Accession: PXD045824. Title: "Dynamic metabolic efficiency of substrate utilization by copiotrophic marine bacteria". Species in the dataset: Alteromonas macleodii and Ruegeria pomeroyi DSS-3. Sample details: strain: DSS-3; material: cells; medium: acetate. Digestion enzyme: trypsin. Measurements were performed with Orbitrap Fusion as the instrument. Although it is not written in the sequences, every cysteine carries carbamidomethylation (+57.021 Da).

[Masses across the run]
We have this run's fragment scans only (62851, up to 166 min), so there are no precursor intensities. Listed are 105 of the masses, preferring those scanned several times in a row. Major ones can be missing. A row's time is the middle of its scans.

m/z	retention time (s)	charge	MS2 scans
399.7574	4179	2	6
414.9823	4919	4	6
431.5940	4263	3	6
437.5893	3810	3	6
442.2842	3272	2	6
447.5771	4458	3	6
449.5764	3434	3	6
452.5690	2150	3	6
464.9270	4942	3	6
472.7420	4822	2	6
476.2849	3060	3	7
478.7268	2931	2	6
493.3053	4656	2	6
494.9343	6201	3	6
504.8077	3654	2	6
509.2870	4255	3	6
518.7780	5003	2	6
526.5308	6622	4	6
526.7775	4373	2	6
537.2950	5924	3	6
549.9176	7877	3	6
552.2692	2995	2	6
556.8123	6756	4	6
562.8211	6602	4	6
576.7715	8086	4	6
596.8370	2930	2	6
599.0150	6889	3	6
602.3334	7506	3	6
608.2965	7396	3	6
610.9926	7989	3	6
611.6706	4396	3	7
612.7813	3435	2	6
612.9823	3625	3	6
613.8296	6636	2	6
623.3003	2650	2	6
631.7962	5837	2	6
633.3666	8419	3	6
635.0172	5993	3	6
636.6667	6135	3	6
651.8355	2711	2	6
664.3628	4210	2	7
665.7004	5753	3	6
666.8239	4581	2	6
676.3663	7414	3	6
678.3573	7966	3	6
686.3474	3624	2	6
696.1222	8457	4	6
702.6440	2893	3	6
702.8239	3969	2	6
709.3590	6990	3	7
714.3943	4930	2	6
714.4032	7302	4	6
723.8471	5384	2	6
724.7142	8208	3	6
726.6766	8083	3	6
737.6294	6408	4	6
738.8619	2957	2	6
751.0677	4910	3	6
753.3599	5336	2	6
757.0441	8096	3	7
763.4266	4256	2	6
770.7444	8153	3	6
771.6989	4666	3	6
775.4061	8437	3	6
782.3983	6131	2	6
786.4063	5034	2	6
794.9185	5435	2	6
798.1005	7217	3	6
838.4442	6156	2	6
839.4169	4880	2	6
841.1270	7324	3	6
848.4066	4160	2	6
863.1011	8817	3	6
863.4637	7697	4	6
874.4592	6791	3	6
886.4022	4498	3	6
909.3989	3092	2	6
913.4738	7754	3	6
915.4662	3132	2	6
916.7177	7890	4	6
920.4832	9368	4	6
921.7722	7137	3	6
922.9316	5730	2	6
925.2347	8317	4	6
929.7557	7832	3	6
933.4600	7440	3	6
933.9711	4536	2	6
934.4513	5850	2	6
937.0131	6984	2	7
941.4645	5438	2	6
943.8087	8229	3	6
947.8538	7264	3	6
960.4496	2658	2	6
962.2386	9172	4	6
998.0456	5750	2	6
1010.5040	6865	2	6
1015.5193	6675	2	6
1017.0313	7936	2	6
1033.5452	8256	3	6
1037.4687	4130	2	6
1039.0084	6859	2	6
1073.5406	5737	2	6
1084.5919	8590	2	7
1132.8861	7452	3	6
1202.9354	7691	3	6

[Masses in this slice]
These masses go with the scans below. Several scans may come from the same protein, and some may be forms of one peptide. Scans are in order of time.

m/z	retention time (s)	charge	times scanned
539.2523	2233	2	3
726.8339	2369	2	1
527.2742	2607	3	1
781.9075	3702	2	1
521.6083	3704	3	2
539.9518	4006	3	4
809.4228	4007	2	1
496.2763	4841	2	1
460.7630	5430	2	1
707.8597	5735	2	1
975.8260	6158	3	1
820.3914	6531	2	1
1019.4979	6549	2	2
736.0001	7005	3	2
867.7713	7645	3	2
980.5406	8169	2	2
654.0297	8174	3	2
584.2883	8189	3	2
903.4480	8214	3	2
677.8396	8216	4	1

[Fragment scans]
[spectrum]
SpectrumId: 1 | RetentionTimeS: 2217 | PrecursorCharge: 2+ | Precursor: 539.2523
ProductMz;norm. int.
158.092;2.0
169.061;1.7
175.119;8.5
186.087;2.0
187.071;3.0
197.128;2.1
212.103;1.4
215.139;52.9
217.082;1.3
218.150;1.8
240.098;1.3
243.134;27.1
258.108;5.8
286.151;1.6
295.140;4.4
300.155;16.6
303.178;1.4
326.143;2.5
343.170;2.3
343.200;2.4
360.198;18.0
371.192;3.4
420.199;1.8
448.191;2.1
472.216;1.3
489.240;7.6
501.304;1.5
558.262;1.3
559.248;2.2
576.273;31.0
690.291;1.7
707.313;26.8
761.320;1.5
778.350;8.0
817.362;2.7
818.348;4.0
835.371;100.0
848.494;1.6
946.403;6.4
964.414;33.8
Top candidate: IEGAMSEGQR (confidence 99%)
Peak labels: y1 (175.119) | y2 (303.178) | y3 (360.198) | y4 (489.240) | y5 (576.273) | y6 (707.313) | y7 (778.350) | y8 (835.371) | y9 (964.414) | b2 (243.134) | b3 (300.155) | b4 (371.192) | y1-NH3 (158.092) | y2-NH3 (286.151) | y3-NH3 (343.170) | y4-NH3 (472.216) | y5-H2O (558.262) | y5-NH3 (559.248) | y6-NH3 (690.291) | y7-NH3 (761.320) | y8-H2O (817.362) | y8-NH3 (818.348) | y9-H2O (946.403) | a2 (215.139) | a4 (343.200) | internal-EG-H2O (169.061) | internal-GQ (186.087) | internal-EG (187.071) | internal-SE (217.082) | internal-EGA-H2O (240.098) | internal-EGA (258.108)

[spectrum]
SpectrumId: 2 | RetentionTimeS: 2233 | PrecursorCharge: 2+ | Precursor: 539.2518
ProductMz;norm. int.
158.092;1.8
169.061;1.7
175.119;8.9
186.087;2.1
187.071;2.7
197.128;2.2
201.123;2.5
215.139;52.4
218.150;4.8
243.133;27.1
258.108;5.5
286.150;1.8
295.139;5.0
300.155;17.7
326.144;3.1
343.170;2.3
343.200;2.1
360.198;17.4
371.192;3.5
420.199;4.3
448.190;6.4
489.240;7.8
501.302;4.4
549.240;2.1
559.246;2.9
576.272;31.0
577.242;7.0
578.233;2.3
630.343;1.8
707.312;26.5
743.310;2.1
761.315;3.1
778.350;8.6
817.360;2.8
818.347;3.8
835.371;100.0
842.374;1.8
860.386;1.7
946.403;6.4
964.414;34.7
The same precursor as scan 1 and at about the same time. The peaks in common include that scan's y1, y3, y4, y5, y6, y7, y8 and y9.
Top candidate: IEGAMSEGQR (confidence 99%)
Peak labels: y1 (175.119) | y3 (360.198) | y4 (489.240) | y5 (576.272) | y6 (707.312) | y7 (778.350) | y8 (835.371) | y9 (964.414) | b2 (243.133) | b3 (300.155) | b4 (371.192) | y1-NH3 (158.092) | y2-NH3 (286.150) | y3-NH3 (343.170) | y5-NH3 (559.246) | y8-H2O (817.360) | y8-NH3 (818.347) | y9-H2O (946.403) | a2 (215.139) | internal-EG-H2O (169.061) | internal-GQ (186.087) | internal-EG (187.071) | internal-EGA (258.108)

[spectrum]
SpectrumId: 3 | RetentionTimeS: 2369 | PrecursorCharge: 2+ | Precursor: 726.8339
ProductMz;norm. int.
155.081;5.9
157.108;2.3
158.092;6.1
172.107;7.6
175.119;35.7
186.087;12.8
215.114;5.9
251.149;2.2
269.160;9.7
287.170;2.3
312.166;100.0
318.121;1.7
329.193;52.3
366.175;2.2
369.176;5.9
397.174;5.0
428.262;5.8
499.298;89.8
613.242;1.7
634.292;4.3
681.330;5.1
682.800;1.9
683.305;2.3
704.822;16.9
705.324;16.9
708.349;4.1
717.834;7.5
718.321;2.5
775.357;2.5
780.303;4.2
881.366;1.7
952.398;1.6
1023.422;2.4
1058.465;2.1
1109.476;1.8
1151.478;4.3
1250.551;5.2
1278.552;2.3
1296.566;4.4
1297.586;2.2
Top candidate: no confident match

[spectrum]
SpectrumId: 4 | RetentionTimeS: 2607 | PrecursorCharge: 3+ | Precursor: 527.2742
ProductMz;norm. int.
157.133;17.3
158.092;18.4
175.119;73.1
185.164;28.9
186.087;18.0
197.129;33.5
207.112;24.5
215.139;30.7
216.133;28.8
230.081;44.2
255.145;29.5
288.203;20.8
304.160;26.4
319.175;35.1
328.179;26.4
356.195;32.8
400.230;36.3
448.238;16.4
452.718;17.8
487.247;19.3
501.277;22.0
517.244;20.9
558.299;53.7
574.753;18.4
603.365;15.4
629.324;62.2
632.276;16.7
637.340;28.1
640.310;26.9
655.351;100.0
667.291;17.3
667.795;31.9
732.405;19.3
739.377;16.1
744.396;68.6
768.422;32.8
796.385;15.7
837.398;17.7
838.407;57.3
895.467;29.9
Top candidate: IIHM[+15.9949]EVGQPGTGAPR with an M+1 precursor (confidence 98%)
Peak labels: y1 (175.119) | y4 (400.230) | y5 (501.277) | y6 (558.299) | y7 (655.351) | y7++ (328.179) | b5 (640.310) | b6 (739.377) | y1-NH3 (158.092) | y2-NH3 (255.145) | y7-H2O (637.340) | y7-H2O++ (319.175) | b7-CH4SO (732.405)

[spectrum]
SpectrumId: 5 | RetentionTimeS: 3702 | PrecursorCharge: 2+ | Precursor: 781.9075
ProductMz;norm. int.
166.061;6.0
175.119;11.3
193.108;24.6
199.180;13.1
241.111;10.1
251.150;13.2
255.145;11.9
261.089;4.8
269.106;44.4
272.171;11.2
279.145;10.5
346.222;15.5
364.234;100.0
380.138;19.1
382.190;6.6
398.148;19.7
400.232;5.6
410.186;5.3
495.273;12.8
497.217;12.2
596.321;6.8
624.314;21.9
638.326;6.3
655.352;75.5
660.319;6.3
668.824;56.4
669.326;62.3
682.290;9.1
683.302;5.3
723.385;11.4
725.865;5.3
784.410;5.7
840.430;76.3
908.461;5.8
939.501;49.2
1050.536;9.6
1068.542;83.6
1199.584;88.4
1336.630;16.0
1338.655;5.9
Top candidate: IIHMEVGQPGTGAPR (confidence 99%)
Peak labels: y1 (175.119) | y2 (272.171) | y4 (400.232) | y7 (655.352) | y9 (840.430) | y10 (939.501) | y11 (1068.542) | y12 (1199.584) | y13 (1336.630) | y13++ (668.824) | b3 (364.234) | b4 (495.273) | b5 (624.314) | b6 (723.385) | b8 (908.461) | y2-NH3 (255.145) | y7-NH3 (638.326) | y11-H2O (1050.536) | b3-H2O (346.222) | a2 (199.180) | a5 (596.321) | internal-HM-CO (241.111) | internal-IH (251.150) | internal-ME (261.089) | internal-HM (269.106) | internal-HME-H2O (380.138) | internal-IHM (382.190) | internal-HME (398.148) | internal-HMEV (497.217) | y13++ M+1 (669.326)

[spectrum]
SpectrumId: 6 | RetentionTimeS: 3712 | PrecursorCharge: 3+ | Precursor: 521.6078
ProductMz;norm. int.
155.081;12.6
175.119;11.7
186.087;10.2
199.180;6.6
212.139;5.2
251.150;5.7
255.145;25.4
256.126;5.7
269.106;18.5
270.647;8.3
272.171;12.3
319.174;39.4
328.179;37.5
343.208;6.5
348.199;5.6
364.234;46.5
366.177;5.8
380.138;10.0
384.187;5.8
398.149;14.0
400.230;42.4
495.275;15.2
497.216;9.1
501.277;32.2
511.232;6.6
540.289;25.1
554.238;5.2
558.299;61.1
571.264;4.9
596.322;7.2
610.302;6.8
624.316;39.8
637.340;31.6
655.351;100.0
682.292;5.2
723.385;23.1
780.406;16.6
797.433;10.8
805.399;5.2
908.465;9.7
The same neutral mass as scan 5, at another charge and at about the same time. Shared peaks include scan 5's b4, b5, b6, b8, y1, y2, y4 and y7.
Top candidate: IIHMEVGQPGTGAPR (confidence 99%)
Peak labels: y1 (175.119) | y2 (272.171) | y3 (343.208) | y4 (400.230) | y5 (501.277) | y6 (558.299) | y7 (655.351) | y7++ (328.179) | b3 (364.234) | b4 (495.275) | b5 (624.316) | b6 (723.385) | b7 (780.406) | b8 (908.465) | y2-NH3 (255.145) | y6-H2O (540.289) | y6-H2O++ (270.647) | y7-H2O (637.340) | y7-H2O++ (319.174) | a2 (199.180) | a5 (596.322) | internal-PG (155.081) | internal-GQ (186.087) | internal-IH (251.150) | internal-HM (269.106) | internal-HME-H2O (380.138) | internal-QPGT (384.187) | internal-HME (398.149) | internal-HMEV (497.216) | internal-IHME (511.232)

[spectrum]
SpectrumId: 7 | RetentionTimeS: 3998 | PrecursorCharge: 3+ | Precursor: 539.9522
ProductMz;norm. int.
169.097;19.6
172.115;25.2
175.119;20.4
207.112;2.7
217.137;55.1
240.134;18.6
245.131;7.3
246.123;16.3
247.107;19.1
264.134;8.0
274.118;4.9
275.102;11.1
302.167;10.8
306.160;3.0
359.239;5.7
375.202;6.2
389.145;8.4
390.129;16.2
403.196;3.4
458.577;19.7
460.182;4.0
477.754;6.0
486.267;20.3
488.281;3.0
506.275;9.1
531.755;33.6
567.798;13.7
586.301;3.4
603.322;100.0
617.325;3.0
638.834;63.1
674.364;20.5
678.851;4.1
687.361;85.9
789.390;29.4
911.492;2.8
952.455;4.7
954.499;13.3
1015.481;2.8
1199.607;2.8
Top candidate: MIPAAYPTREEIAR (confidence 99%)
Peak labels: y1 (175.119) | y3 (359.239) | y4 (488.281) | y5 (617.325) | y8++ (486.267) | y9++ (567.798) | y10++ (603.322) | y11++ (638.834) | y12++ (687.361) | y12+++ (458.577) | b2 (245.131) | y8-NH3 (954.499) | y8-NH3++ (477.754) | y12-NH3++ (678.851) | a2 (217.137) | internal-PA (169.097) | internal-PAA (240.134) | internal-PAAY (403.196)

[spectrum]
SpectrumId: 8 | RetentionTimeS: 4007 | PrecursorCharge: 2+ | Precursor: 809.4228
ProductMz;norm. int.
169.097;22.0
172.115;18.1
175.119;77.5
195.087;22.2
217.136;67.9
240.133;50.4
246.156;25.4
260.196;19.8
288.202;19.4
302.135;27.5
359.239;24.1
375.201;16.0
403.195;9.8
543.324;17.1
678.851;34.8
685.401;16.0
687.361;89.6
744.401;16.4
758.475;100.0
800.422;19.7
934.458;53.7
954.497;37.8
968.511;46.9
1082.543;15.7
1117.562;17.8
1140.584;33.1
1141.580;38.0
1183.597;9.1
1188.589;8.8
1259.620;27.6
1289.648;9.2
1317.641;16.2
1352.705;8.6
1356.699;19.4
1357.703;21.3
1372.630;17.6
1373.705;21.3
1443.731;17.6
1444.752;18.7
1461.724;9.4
The same neutral mass as scan 7, at another charge and at about the same time. Recurring here: that scan's y1, y3 and y12++.
Top candidate: MIPAAYPTREEIAR (confidence 90%)
Peak labels: y1 (175.119) | y2 (246.156) | y3 (359.239) | y12 (1373.705) | y12++ (687.361) | b13 (1443.731) | y8-NH3 (954.497) | y9-NH3 (1117.562) | y10-NH3 (1188.589) | y12-NH3 (1356.699) | y12-NH3++ (678.851) | a2 (217.136) | prec-H2O++ (800.422) | internal-PA (169.097) | internal-PAA (240.133) | internal-PAAY (403.195) | y12-NH3 M+1 (1357.703)

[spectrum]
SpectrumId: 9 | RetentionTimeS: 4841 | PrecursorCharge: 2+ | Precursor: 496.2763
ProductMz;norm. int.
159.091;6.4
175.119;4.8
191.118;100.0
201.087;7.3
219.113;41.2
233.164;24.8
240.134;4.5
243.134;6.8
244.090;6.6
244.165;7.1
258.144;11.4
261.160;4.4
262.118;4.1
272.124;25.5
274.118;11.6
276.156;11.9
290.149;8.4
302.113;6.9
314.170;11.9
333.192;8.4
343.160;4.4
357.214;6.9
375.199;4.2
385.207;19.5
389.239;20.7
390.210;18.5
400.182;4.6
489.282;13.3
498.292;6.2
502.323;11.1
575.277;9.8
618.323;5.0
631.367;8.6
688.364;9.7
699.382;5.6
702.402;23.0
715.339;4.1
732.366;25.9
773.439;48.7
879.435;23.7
Top candidate: AFAAEILEK (confidence 99%)
Peak labels: y2 (276.156) | y3 (389.239) | y4 (502.323) | y5 (631.367) | y6 (702.402) | y7 (773.439) | b2 (219.113) | b3 (290.149) | y2-H2O (258.144) | a2 (191.118) | internal-AE (201.087) | internal-EI (243.134) | internal-AAE (272.124) | internal-AEI (314.170) | internal-AAEI (385.207)
Looks chimeric with: IFNEVGWK, charge 2, m/z 496.76; its peaks: b2 (261.160) | y2 (333.192) | b3 (375.199) | y4 (489.282) | y5 (618.323) | y6 (732.366) | y7 (879.435)

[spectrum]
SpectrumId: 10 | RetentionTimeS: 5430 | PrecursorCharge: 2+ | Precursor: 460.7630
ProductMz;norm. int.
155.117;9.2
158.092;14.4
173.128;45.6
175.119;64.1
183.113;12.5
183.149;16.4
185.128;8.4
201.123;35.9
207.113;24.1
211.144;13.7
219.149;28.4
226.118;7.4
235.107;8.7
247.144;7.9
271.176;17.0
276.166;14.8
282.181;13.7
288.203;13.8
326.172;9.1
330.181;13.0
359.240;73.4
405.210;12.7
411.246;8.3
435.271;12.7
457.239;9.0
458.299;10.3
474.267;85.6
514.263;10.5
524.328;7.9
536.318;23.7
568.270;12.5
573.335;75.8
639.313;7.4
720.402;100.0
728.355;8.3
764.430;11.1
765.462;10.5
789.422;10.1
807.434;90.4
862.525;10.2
Top candidate: LSFVDAIR (confidence 99%)
Peak labels: y1 (175.119) | y2 (288.203) | y3 (359.240) | y4 (474.267) | y5 (573.335) | y6 (720.402) | y7 (807.434) | b2 (201.123) | y1-NH3 (158.092) | y2-NH3 (271.176) | y4-NH3 (457.239) | y7-H2O (789.422) | b2-H2O (183.113) | b3-H2O (330.181) | a2 (173.128) | internal-AI (185.128) | internal-SF-CO (207.113) | internal-FV-CO (219.149) | internal-SF (235.107) | internal-FV (247.144)
Looks chimeric with: KAADAGVDLTFLR, charge 3, m/z 459.59; its peaks: y3 (435.271) | b6 (514.263) | y4 (536.318) | b8 (728.355) | y6 (764.430)

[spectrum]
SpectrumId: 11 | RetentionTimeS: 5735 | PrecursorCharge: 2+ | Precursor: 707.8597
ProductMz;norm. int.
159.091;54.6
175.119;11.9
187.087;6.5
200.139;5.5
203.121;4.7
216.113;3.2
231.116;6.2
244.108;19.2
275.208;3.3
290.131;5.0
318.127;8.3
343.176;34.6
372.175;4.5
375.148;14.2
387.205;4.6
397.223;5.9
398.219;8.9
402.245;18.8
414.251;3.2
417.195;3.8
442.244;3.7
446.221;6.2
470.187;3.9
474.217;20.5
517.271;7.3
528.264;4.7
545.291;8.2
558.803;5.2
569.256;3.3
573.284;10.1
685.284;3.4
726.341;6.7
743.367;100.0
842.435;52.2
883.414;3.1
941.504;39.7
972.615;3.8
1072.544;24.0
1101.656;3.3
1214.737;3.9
Top candidate: VGWMVVPEDQVR (confidence 99%)
Peak labels: y1 (175.119) | y3 (402.245) | y4 (517.271) | y6 (743.367) | y7 (842.435) | y8 (941.504) | y9 (1072.544) | b3 (343.176) | b4 (474.217) | b5 (573.284) | y6-NH3 (726.341) | y9-NH3++ (528.264) | a4 (446.221) | a5 (545.291) | internal-MV-CO (203.121) | internal-GW-CO (216.113) | internal-MV (231.116) | internal-GW (244.108) | internal-WM-CO (290.131) | internal-WM (318.127) | internal-GWM (375.148) | internal-WMV (417.195) | internal-PEDQ (470.187) | internal-PEDQV (569.256) | imm. W (159.091)

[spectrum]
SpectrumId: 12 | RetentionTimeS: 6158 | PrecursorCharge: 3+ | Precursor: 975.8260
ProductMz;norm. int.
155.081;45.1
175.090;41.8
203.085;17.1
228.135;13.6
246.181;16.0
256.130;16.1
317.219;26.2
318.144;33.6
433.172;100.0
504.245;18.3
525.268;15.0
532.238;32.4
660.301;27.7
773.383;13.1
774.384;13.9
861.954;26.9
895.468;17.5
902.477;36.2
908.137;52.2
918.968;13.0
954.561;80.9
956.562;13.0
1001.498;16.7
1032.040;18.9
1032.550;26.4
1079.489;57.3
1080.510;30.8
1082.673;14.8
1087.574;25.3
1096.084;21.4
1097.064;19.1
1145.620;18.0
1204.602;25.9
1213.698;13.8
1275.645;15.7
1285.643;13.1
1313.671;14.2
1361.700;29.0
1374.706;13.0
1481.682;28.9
Top candidate: no peptide assigned

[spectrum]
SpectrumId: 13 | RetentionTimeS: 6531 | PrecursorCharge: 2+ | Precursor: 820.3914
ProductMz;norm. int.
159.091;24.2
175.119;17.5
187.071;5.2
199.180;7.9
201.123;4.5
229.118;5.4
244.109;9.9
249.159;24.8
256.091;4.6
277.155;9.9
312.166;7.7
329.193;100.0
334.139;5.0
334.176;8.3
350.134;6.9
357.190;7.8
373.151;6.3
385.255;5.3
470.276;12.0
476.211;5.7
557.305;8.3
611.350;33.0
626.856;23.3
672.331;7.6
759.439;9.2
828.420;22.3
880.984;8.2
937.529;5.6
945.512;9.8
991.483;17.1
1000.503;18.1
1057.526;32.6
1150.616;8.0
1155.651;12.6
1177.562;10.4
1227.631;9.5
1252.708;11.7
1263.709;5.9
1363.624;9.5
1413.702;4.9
Top candidate: LYGEWYGVDLDPGR (confidence 99%)
Peak labels: y1 (175.119) | y3 (329.193) | y5 (557.305) | y6 (672.331) | y8 (828.420) | y9 (991.483) | y10 (1177.562) | y12 (1363.624) | b2 (277.155) | b3 (334.176) | y3-NH3 (312.166) | a2 (249.159) | internal-GE (187.071) | internal-DL-CO (201.123) | internal-DL (229.118) | internal-YGE (350.134) | internal-GEW (373.151) | imm. W (159.091)

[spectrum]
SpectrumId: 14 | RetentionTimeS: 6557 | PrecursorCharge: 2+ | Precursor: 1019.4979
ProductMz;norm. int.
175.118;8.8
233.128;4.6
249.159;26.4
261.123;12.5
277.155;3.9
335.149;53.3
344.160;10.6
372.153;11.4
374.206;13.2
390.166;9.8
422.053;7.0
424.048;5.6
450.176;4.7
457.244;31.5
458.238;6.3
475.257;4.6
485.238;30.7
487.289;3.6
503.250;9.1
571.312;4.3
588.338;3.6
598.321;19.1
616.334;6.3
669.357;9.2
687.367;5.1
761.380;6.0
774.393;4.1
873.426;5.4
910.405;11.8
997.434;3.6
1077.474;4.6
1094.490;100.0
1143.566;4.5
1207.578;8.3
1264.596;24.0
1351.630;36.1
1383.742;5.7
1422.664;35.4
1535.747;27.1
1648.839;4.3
Top candidate: EPYILASGLPSPSYIDCR (confidence 99%)
Peak labels: y1 (175.118) | y2 (335.149) | y3 (450.176) | y7 (910.405) | y8 (997.434) | y9 (1094.490) | y10 (1207.578) | y11 (1264.596) | y12 (1351.630) | y13 (1422.664) | y14 (1535.747) | y15 (1648.839) | b3 (390.166) | b4 (503.250) | b5 (616.334) | b6 (687.367) | b7 (774.393) | y9-NH3 (1077.474) | b3-H2O (372.153) | b4-H2O (485.238) | b5-H2O (598.321) | b6-H2O (669.357) | a4 (475.257) | a5 (588.338) | internal-PY-CO (233.128) | internal-YI-CO (249.159) | internal-PY (261.123) | internal-YI (277.155) | internal-PYI (374.206) | internal-PYIL (487.289)

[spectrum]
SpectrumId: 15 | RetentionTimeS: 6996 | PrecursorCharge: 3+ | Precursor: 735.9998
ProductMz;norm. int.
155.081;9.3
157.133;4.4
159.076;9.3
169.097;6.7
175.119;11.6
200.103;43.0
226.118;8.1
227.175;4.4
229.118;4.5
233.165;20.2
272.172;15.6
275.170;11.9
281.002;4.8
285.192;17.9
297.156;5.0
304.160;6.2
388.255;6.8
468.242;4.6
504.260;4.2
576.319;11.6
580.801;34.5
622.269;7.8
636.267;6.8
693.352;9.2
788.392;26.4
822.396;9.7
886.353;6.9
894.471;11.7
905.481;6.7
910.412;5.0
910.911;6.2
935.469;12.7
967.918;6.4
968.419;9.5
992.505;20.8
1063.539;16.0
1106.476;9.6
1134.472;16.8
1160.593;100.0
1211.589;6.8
Top candidate: unassigned
Seems to contain ions of: AGALPAGLEFLEER, charge 2, m/z 736.89; its peaks: y1 (175.119) | b3 (200.103) | y2 (304.160) | y5 (693.352) | y6 (822.396) | y8 (992.505) | y9 (1063.539) | y10 (1160.593)

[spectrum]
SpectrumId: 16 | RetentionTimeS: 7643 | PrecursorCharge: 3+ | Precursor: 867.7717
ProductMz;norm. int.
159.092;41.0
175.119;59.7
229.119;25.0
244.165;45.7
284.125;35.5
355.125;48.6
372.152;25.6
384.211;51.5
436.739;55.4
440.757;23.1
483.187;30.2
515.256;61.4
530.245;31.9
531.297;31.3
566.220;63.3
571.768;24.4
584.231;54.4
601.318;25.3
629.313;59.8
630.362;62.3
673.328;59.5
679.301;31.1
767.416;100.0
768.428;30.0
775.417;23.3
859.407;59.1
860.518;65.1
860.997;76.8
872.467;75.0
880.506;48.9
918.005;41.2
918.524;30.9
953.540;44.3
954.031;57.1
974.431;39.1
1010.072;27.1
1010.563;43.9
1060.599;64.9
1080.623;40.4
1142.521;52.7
Top candidate: unidentified

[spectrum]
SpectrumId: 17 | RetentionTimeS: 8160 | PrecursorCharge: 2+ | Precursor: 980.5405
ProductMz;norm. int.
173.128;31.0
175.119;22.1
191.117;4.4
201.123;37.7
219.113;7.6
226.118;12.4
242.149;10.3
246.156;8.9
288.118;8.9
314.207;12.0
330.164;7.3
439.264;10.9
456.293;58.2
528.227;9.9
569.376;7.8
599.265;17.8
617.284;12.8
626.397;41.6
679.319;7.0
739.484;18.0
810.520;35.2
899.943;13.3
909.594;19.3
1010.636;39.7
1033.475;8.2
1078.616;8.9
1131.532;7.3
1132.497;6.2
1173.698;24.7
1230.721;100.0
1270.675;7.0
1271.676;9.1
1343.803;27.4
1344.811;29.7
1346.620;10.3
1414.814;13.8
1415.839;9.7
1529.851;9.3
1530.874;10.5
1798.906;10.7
Top candidate: SLETDALGYTVALGLPALR (confidence 99%)
Peak labels: y1 (175.119) | y4 (456.293) | y5 (569.376) | y6 (626.397) | y7 (739.484) | y8 (810.520) | y9 (909.594) | y10 (1010.636) | y11 (1173.698) | y12 (1230.721) | y13 (1343.803) | b2 (201.123) | b3 (330.164) | y4-NH3 (439.264) | b5-H2O (528.227) | b6-H2O (599.265) | b10-H2O (1033.475) | a2 (173.128) | internal-ALG (242.149) | internal-TDA (288.118) | y13 M+1 (1344.811)

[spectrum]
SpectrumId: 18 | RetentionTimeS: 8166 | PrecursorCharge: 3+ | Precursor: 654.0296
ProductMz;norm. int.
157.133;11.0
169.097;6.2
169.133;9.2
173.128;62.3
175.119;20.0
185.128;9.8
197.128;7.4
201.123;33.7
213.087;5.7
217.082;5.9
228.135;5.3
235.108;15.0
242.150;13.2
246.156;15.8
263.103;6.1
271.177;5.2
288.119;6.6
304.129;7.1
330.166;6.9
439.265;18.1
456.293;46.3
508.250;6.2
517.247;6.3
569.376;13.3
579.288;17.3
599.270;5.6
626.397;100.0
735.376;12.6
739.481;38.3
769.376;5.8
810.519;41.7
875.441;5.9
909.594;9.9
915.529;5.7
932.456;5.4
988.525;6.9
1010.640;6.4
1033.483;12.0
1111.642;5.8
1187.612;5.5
The same neutral mass as scan 17, in a different charge state and at about the same time. The peaks in common include that scan's y1, y4, y5, y6, y7, y8, y9 and y10.
Top candidate: SLETDALGYTVALGLPALR (confidence 99%)
Peak labels: y1 (175.119) | y4 (456.293) | y5 (569.376) | y6 (626.397) | y7 (739.481) | y8 (810.519) | y9 (909.594) | y10 (1010.640) | b2 (201.123) | b3 (330.166) | y2-NH3 (271.177) | y4-NH3 (439.265) | b6-H2O (599.270) | b8-H2O (769.376) | b10-H2O (1033.483) | a2 (173.128) | internal-AL-CO (157.133) | internal-PA (169.097) | internal-AL (185.128) | internal-TD (217.082) | internal-ALG (242.150) | internal-TDA (288.119)

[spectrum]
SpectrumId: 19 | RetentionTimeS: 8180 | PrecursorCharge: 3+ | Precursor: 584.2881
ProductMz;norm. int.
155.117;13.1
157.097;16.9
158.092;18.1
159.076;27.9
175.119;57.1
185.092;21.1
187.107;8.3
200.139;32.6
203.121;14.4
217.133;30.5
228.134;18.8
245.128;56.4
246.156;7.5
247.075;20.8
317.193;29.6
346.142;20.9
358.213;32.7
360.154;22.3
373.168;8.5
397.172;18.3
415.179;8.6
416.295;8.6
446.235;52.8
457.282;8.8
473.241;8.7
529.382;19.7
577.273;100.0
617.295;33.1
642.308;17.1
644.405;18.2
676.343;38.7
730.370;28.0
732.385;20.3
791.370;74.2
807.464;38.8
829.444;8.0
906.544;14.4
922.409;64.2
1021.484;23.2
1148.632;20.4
Top candidate: SAVDPFIVMDVMEAAR (confidence 99%)
Peak labels: y1 (175.119) | y2 (246.156) | y3 (317.193) | y4 (446.235) | y5 (577.273) | y6 (676.343) | y7 (791.370) | y8 (922.409) | y9 (1021.484) | b2 (159.076) | b4 (373.168) | b6 (617.295) | b7 (730.370) | b8 (829.444) | y1-NH3 (158.092) | internal-PF-CO (217.133) | internal-PF (245.128) | internal-MD (247.075) | internal-VMD (346.142) | internal-PFI (358.213) | internal-DPF (360.154) | internal-PFIV (457.282) | internal-DPFI (473.241)
Looks chimeric with: NIEGLDILPSMGANVYDILKR, charge 4, m/z 583.57; its peaks: b2 (228.134) | y3 (416.295) | y4 (529.382) | b6 (642.308) | y5 (644.405) | y7 (906.544)

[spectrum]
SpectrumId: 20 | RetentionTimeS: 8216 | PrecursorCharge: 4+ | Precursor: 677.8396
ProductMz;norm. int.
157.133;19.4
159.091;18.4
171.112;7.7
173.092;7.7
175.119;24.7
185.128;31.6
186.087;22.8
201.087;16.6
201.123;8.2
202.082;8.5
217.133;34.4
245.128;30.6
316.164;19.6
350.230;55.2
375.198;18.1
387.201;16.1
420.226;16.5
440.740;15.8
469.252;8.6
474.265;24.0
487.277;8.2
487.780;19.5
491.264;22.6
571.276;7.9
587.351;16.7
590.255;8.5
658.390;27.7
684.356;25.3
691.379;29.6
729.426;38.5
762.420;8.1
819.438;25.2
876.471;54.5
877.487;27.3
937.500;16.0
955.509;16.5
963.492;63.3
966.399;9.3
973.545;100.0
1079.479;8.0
Top candidate: NAGFEAFDNIAGGETAGIPFAALVAER (confidence 90%)
Peak labels: y1 (175.119) | y3 (375.198) | y4 (474.265) | y5 (587.351) | y6 (658.390) | y7 (729.426) | y9 (973.545) | y9++ (487.277) | b2 (186.087) | b6 (590.255) | b9 (966.399) | b10 (1079.479) | internal-PFA (316.164) | internal-PFAA (387.201)
Looks chimeric with: LAAEEGILTGISGGASLAAAMK, charge 3, m/z 677.70; its peaks: b2 (185.128) | y4 (420.226) | y5 (491.264) | b6 (571.276) | b7 (684.356) | y7 (691.379) | y8 (762.420) | y9 (819.438) | b10 (955.509) | y11 (963.492)

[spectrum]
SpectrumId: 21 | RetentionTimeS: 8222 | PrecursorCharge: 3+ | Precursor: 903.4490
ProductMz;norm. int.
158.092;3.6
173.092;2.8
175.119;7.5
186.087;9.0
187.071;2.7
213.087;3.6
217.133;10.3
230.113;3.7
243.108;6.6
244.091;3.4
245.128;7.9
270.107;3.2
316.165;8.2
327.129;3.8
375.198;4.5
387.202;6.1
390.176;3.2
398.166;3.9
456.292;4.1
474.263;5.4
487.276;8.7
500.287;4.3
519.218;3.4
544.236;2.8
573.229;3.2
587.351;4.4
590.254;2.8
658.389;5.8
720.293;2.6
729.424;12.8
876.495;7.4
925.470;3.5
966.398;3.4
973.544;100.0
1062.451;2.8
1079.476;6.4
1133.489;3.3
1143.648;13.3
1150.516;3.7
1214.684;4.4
The same neutral mass as scan 20, in a different charge state and at about the same time. Recurring here: scan 20's y1, y3, y4, y5, y6, y7, y9 and y9++.
Top candidate: NAGFEAFDNIAGGETAGIPFAALVAER (confidence 99%)
Peak labels: y1 (175.119) | y3 (375.198) | y4 (474.263) | y5 (587.351) | y6 (658.389) | y7 (729.424) | y8 (876.495) | y9 (973.544) | y9++ (487.276) | y11 (1143.648) | y12 (1214.684) | b2 (186.087) | b3 (243.108) | b4 (390.176) | b5 (519.218) | b6 (590.254) | b9 (966.398) | b10 (1079.476) | b11 (1150.516) | b6-NH3 (573.229) | b7-NH3 (720.293) | b10-NH3 (1062.451) | b11-NH3 (1133.489) | a2 (158.092) | internal-TA (173.092) | internal-GE (187.071) | internal-PF-CO (217.133) | internal-TAG (230.113) | internal-GGE (244.091) | internal-PF (245.128) | internal-PFA (316.165) | internal-PFAA (387.202) | internal-PFAAL (500.287)

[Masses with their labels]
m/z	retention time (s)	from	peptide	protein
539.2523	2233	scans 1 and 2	IEGAMSEGQR	pyrE
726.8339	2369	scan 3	unlabelled	-
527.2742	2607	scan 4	IIHM[+15.9949]EVGQPGTGAPR with an M+1 precursor	Aminotransferase (Q5LQA4)
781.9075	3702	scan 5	IIHMEVGQPGTGAPR	Aminotransferase (Q5LQA4)
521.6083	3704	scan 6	IIHMEVGQPGTGAPR	Aminotransferase (Q5LQA4)
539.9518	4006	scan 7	MIPAAYPTREEIAR	pyrE
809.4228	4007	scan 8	MIPAAYPTREEIAR	pyrE
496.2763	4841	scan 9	AFAAEILEK	Aminotransferase (Q5LQA4)
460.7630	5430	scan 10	LSFVDAIR	pyrE
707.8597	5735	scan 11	VGWMVVPEDQVR	Aminotransferase (Q5LQA4)
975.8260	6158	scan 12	unlabelled	-
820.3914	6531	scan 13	LYGEWYGVDLDPGR	Aminotransferase (Q5LQA4)
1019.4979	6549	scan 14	EPYILASGLPSPSYIDCR	pyrE
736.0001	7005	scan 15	unlabelled	-
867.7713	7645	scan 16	unlabelled	-
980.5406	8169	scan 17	SLETDALGYTVALGLPALR	Aminotransferase (Q5LQA4)
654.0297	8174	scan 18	SLETDALGYTVALGLPALR	Aminotransferase (Q5LQA4)
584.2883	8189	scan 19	SAVDPFIVMDVMEAAR	Aminotransferase (Q5LQA4)
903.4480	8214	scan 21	NAGFEAFDNIAGGETAGIPFAALVAER	pyrE
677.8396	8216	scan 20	NAGFEAFDNIAGGETAGIPFAALVAER	pyrE

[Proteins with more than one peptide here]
- Scans 1, 2, 7, 8, 10, 14, 20 and 21: 5 peptides of Orotate phosphoribosyltransferase (pyrE, Q5LQ42). These scans cover residues 1-14, 32-49, 72-98, 119-128 and 143-150 of its 225 residues.
- Scans 4, 5, 6, 9, 11, 13, 17, 18 and 19: 6 peptides of Aminotransferase (SPO2589, Q5LQA4). These scans cover residues 15-30, 39-53, 62-80, 86-99, 245-256 and 335-343 of its 389 residues.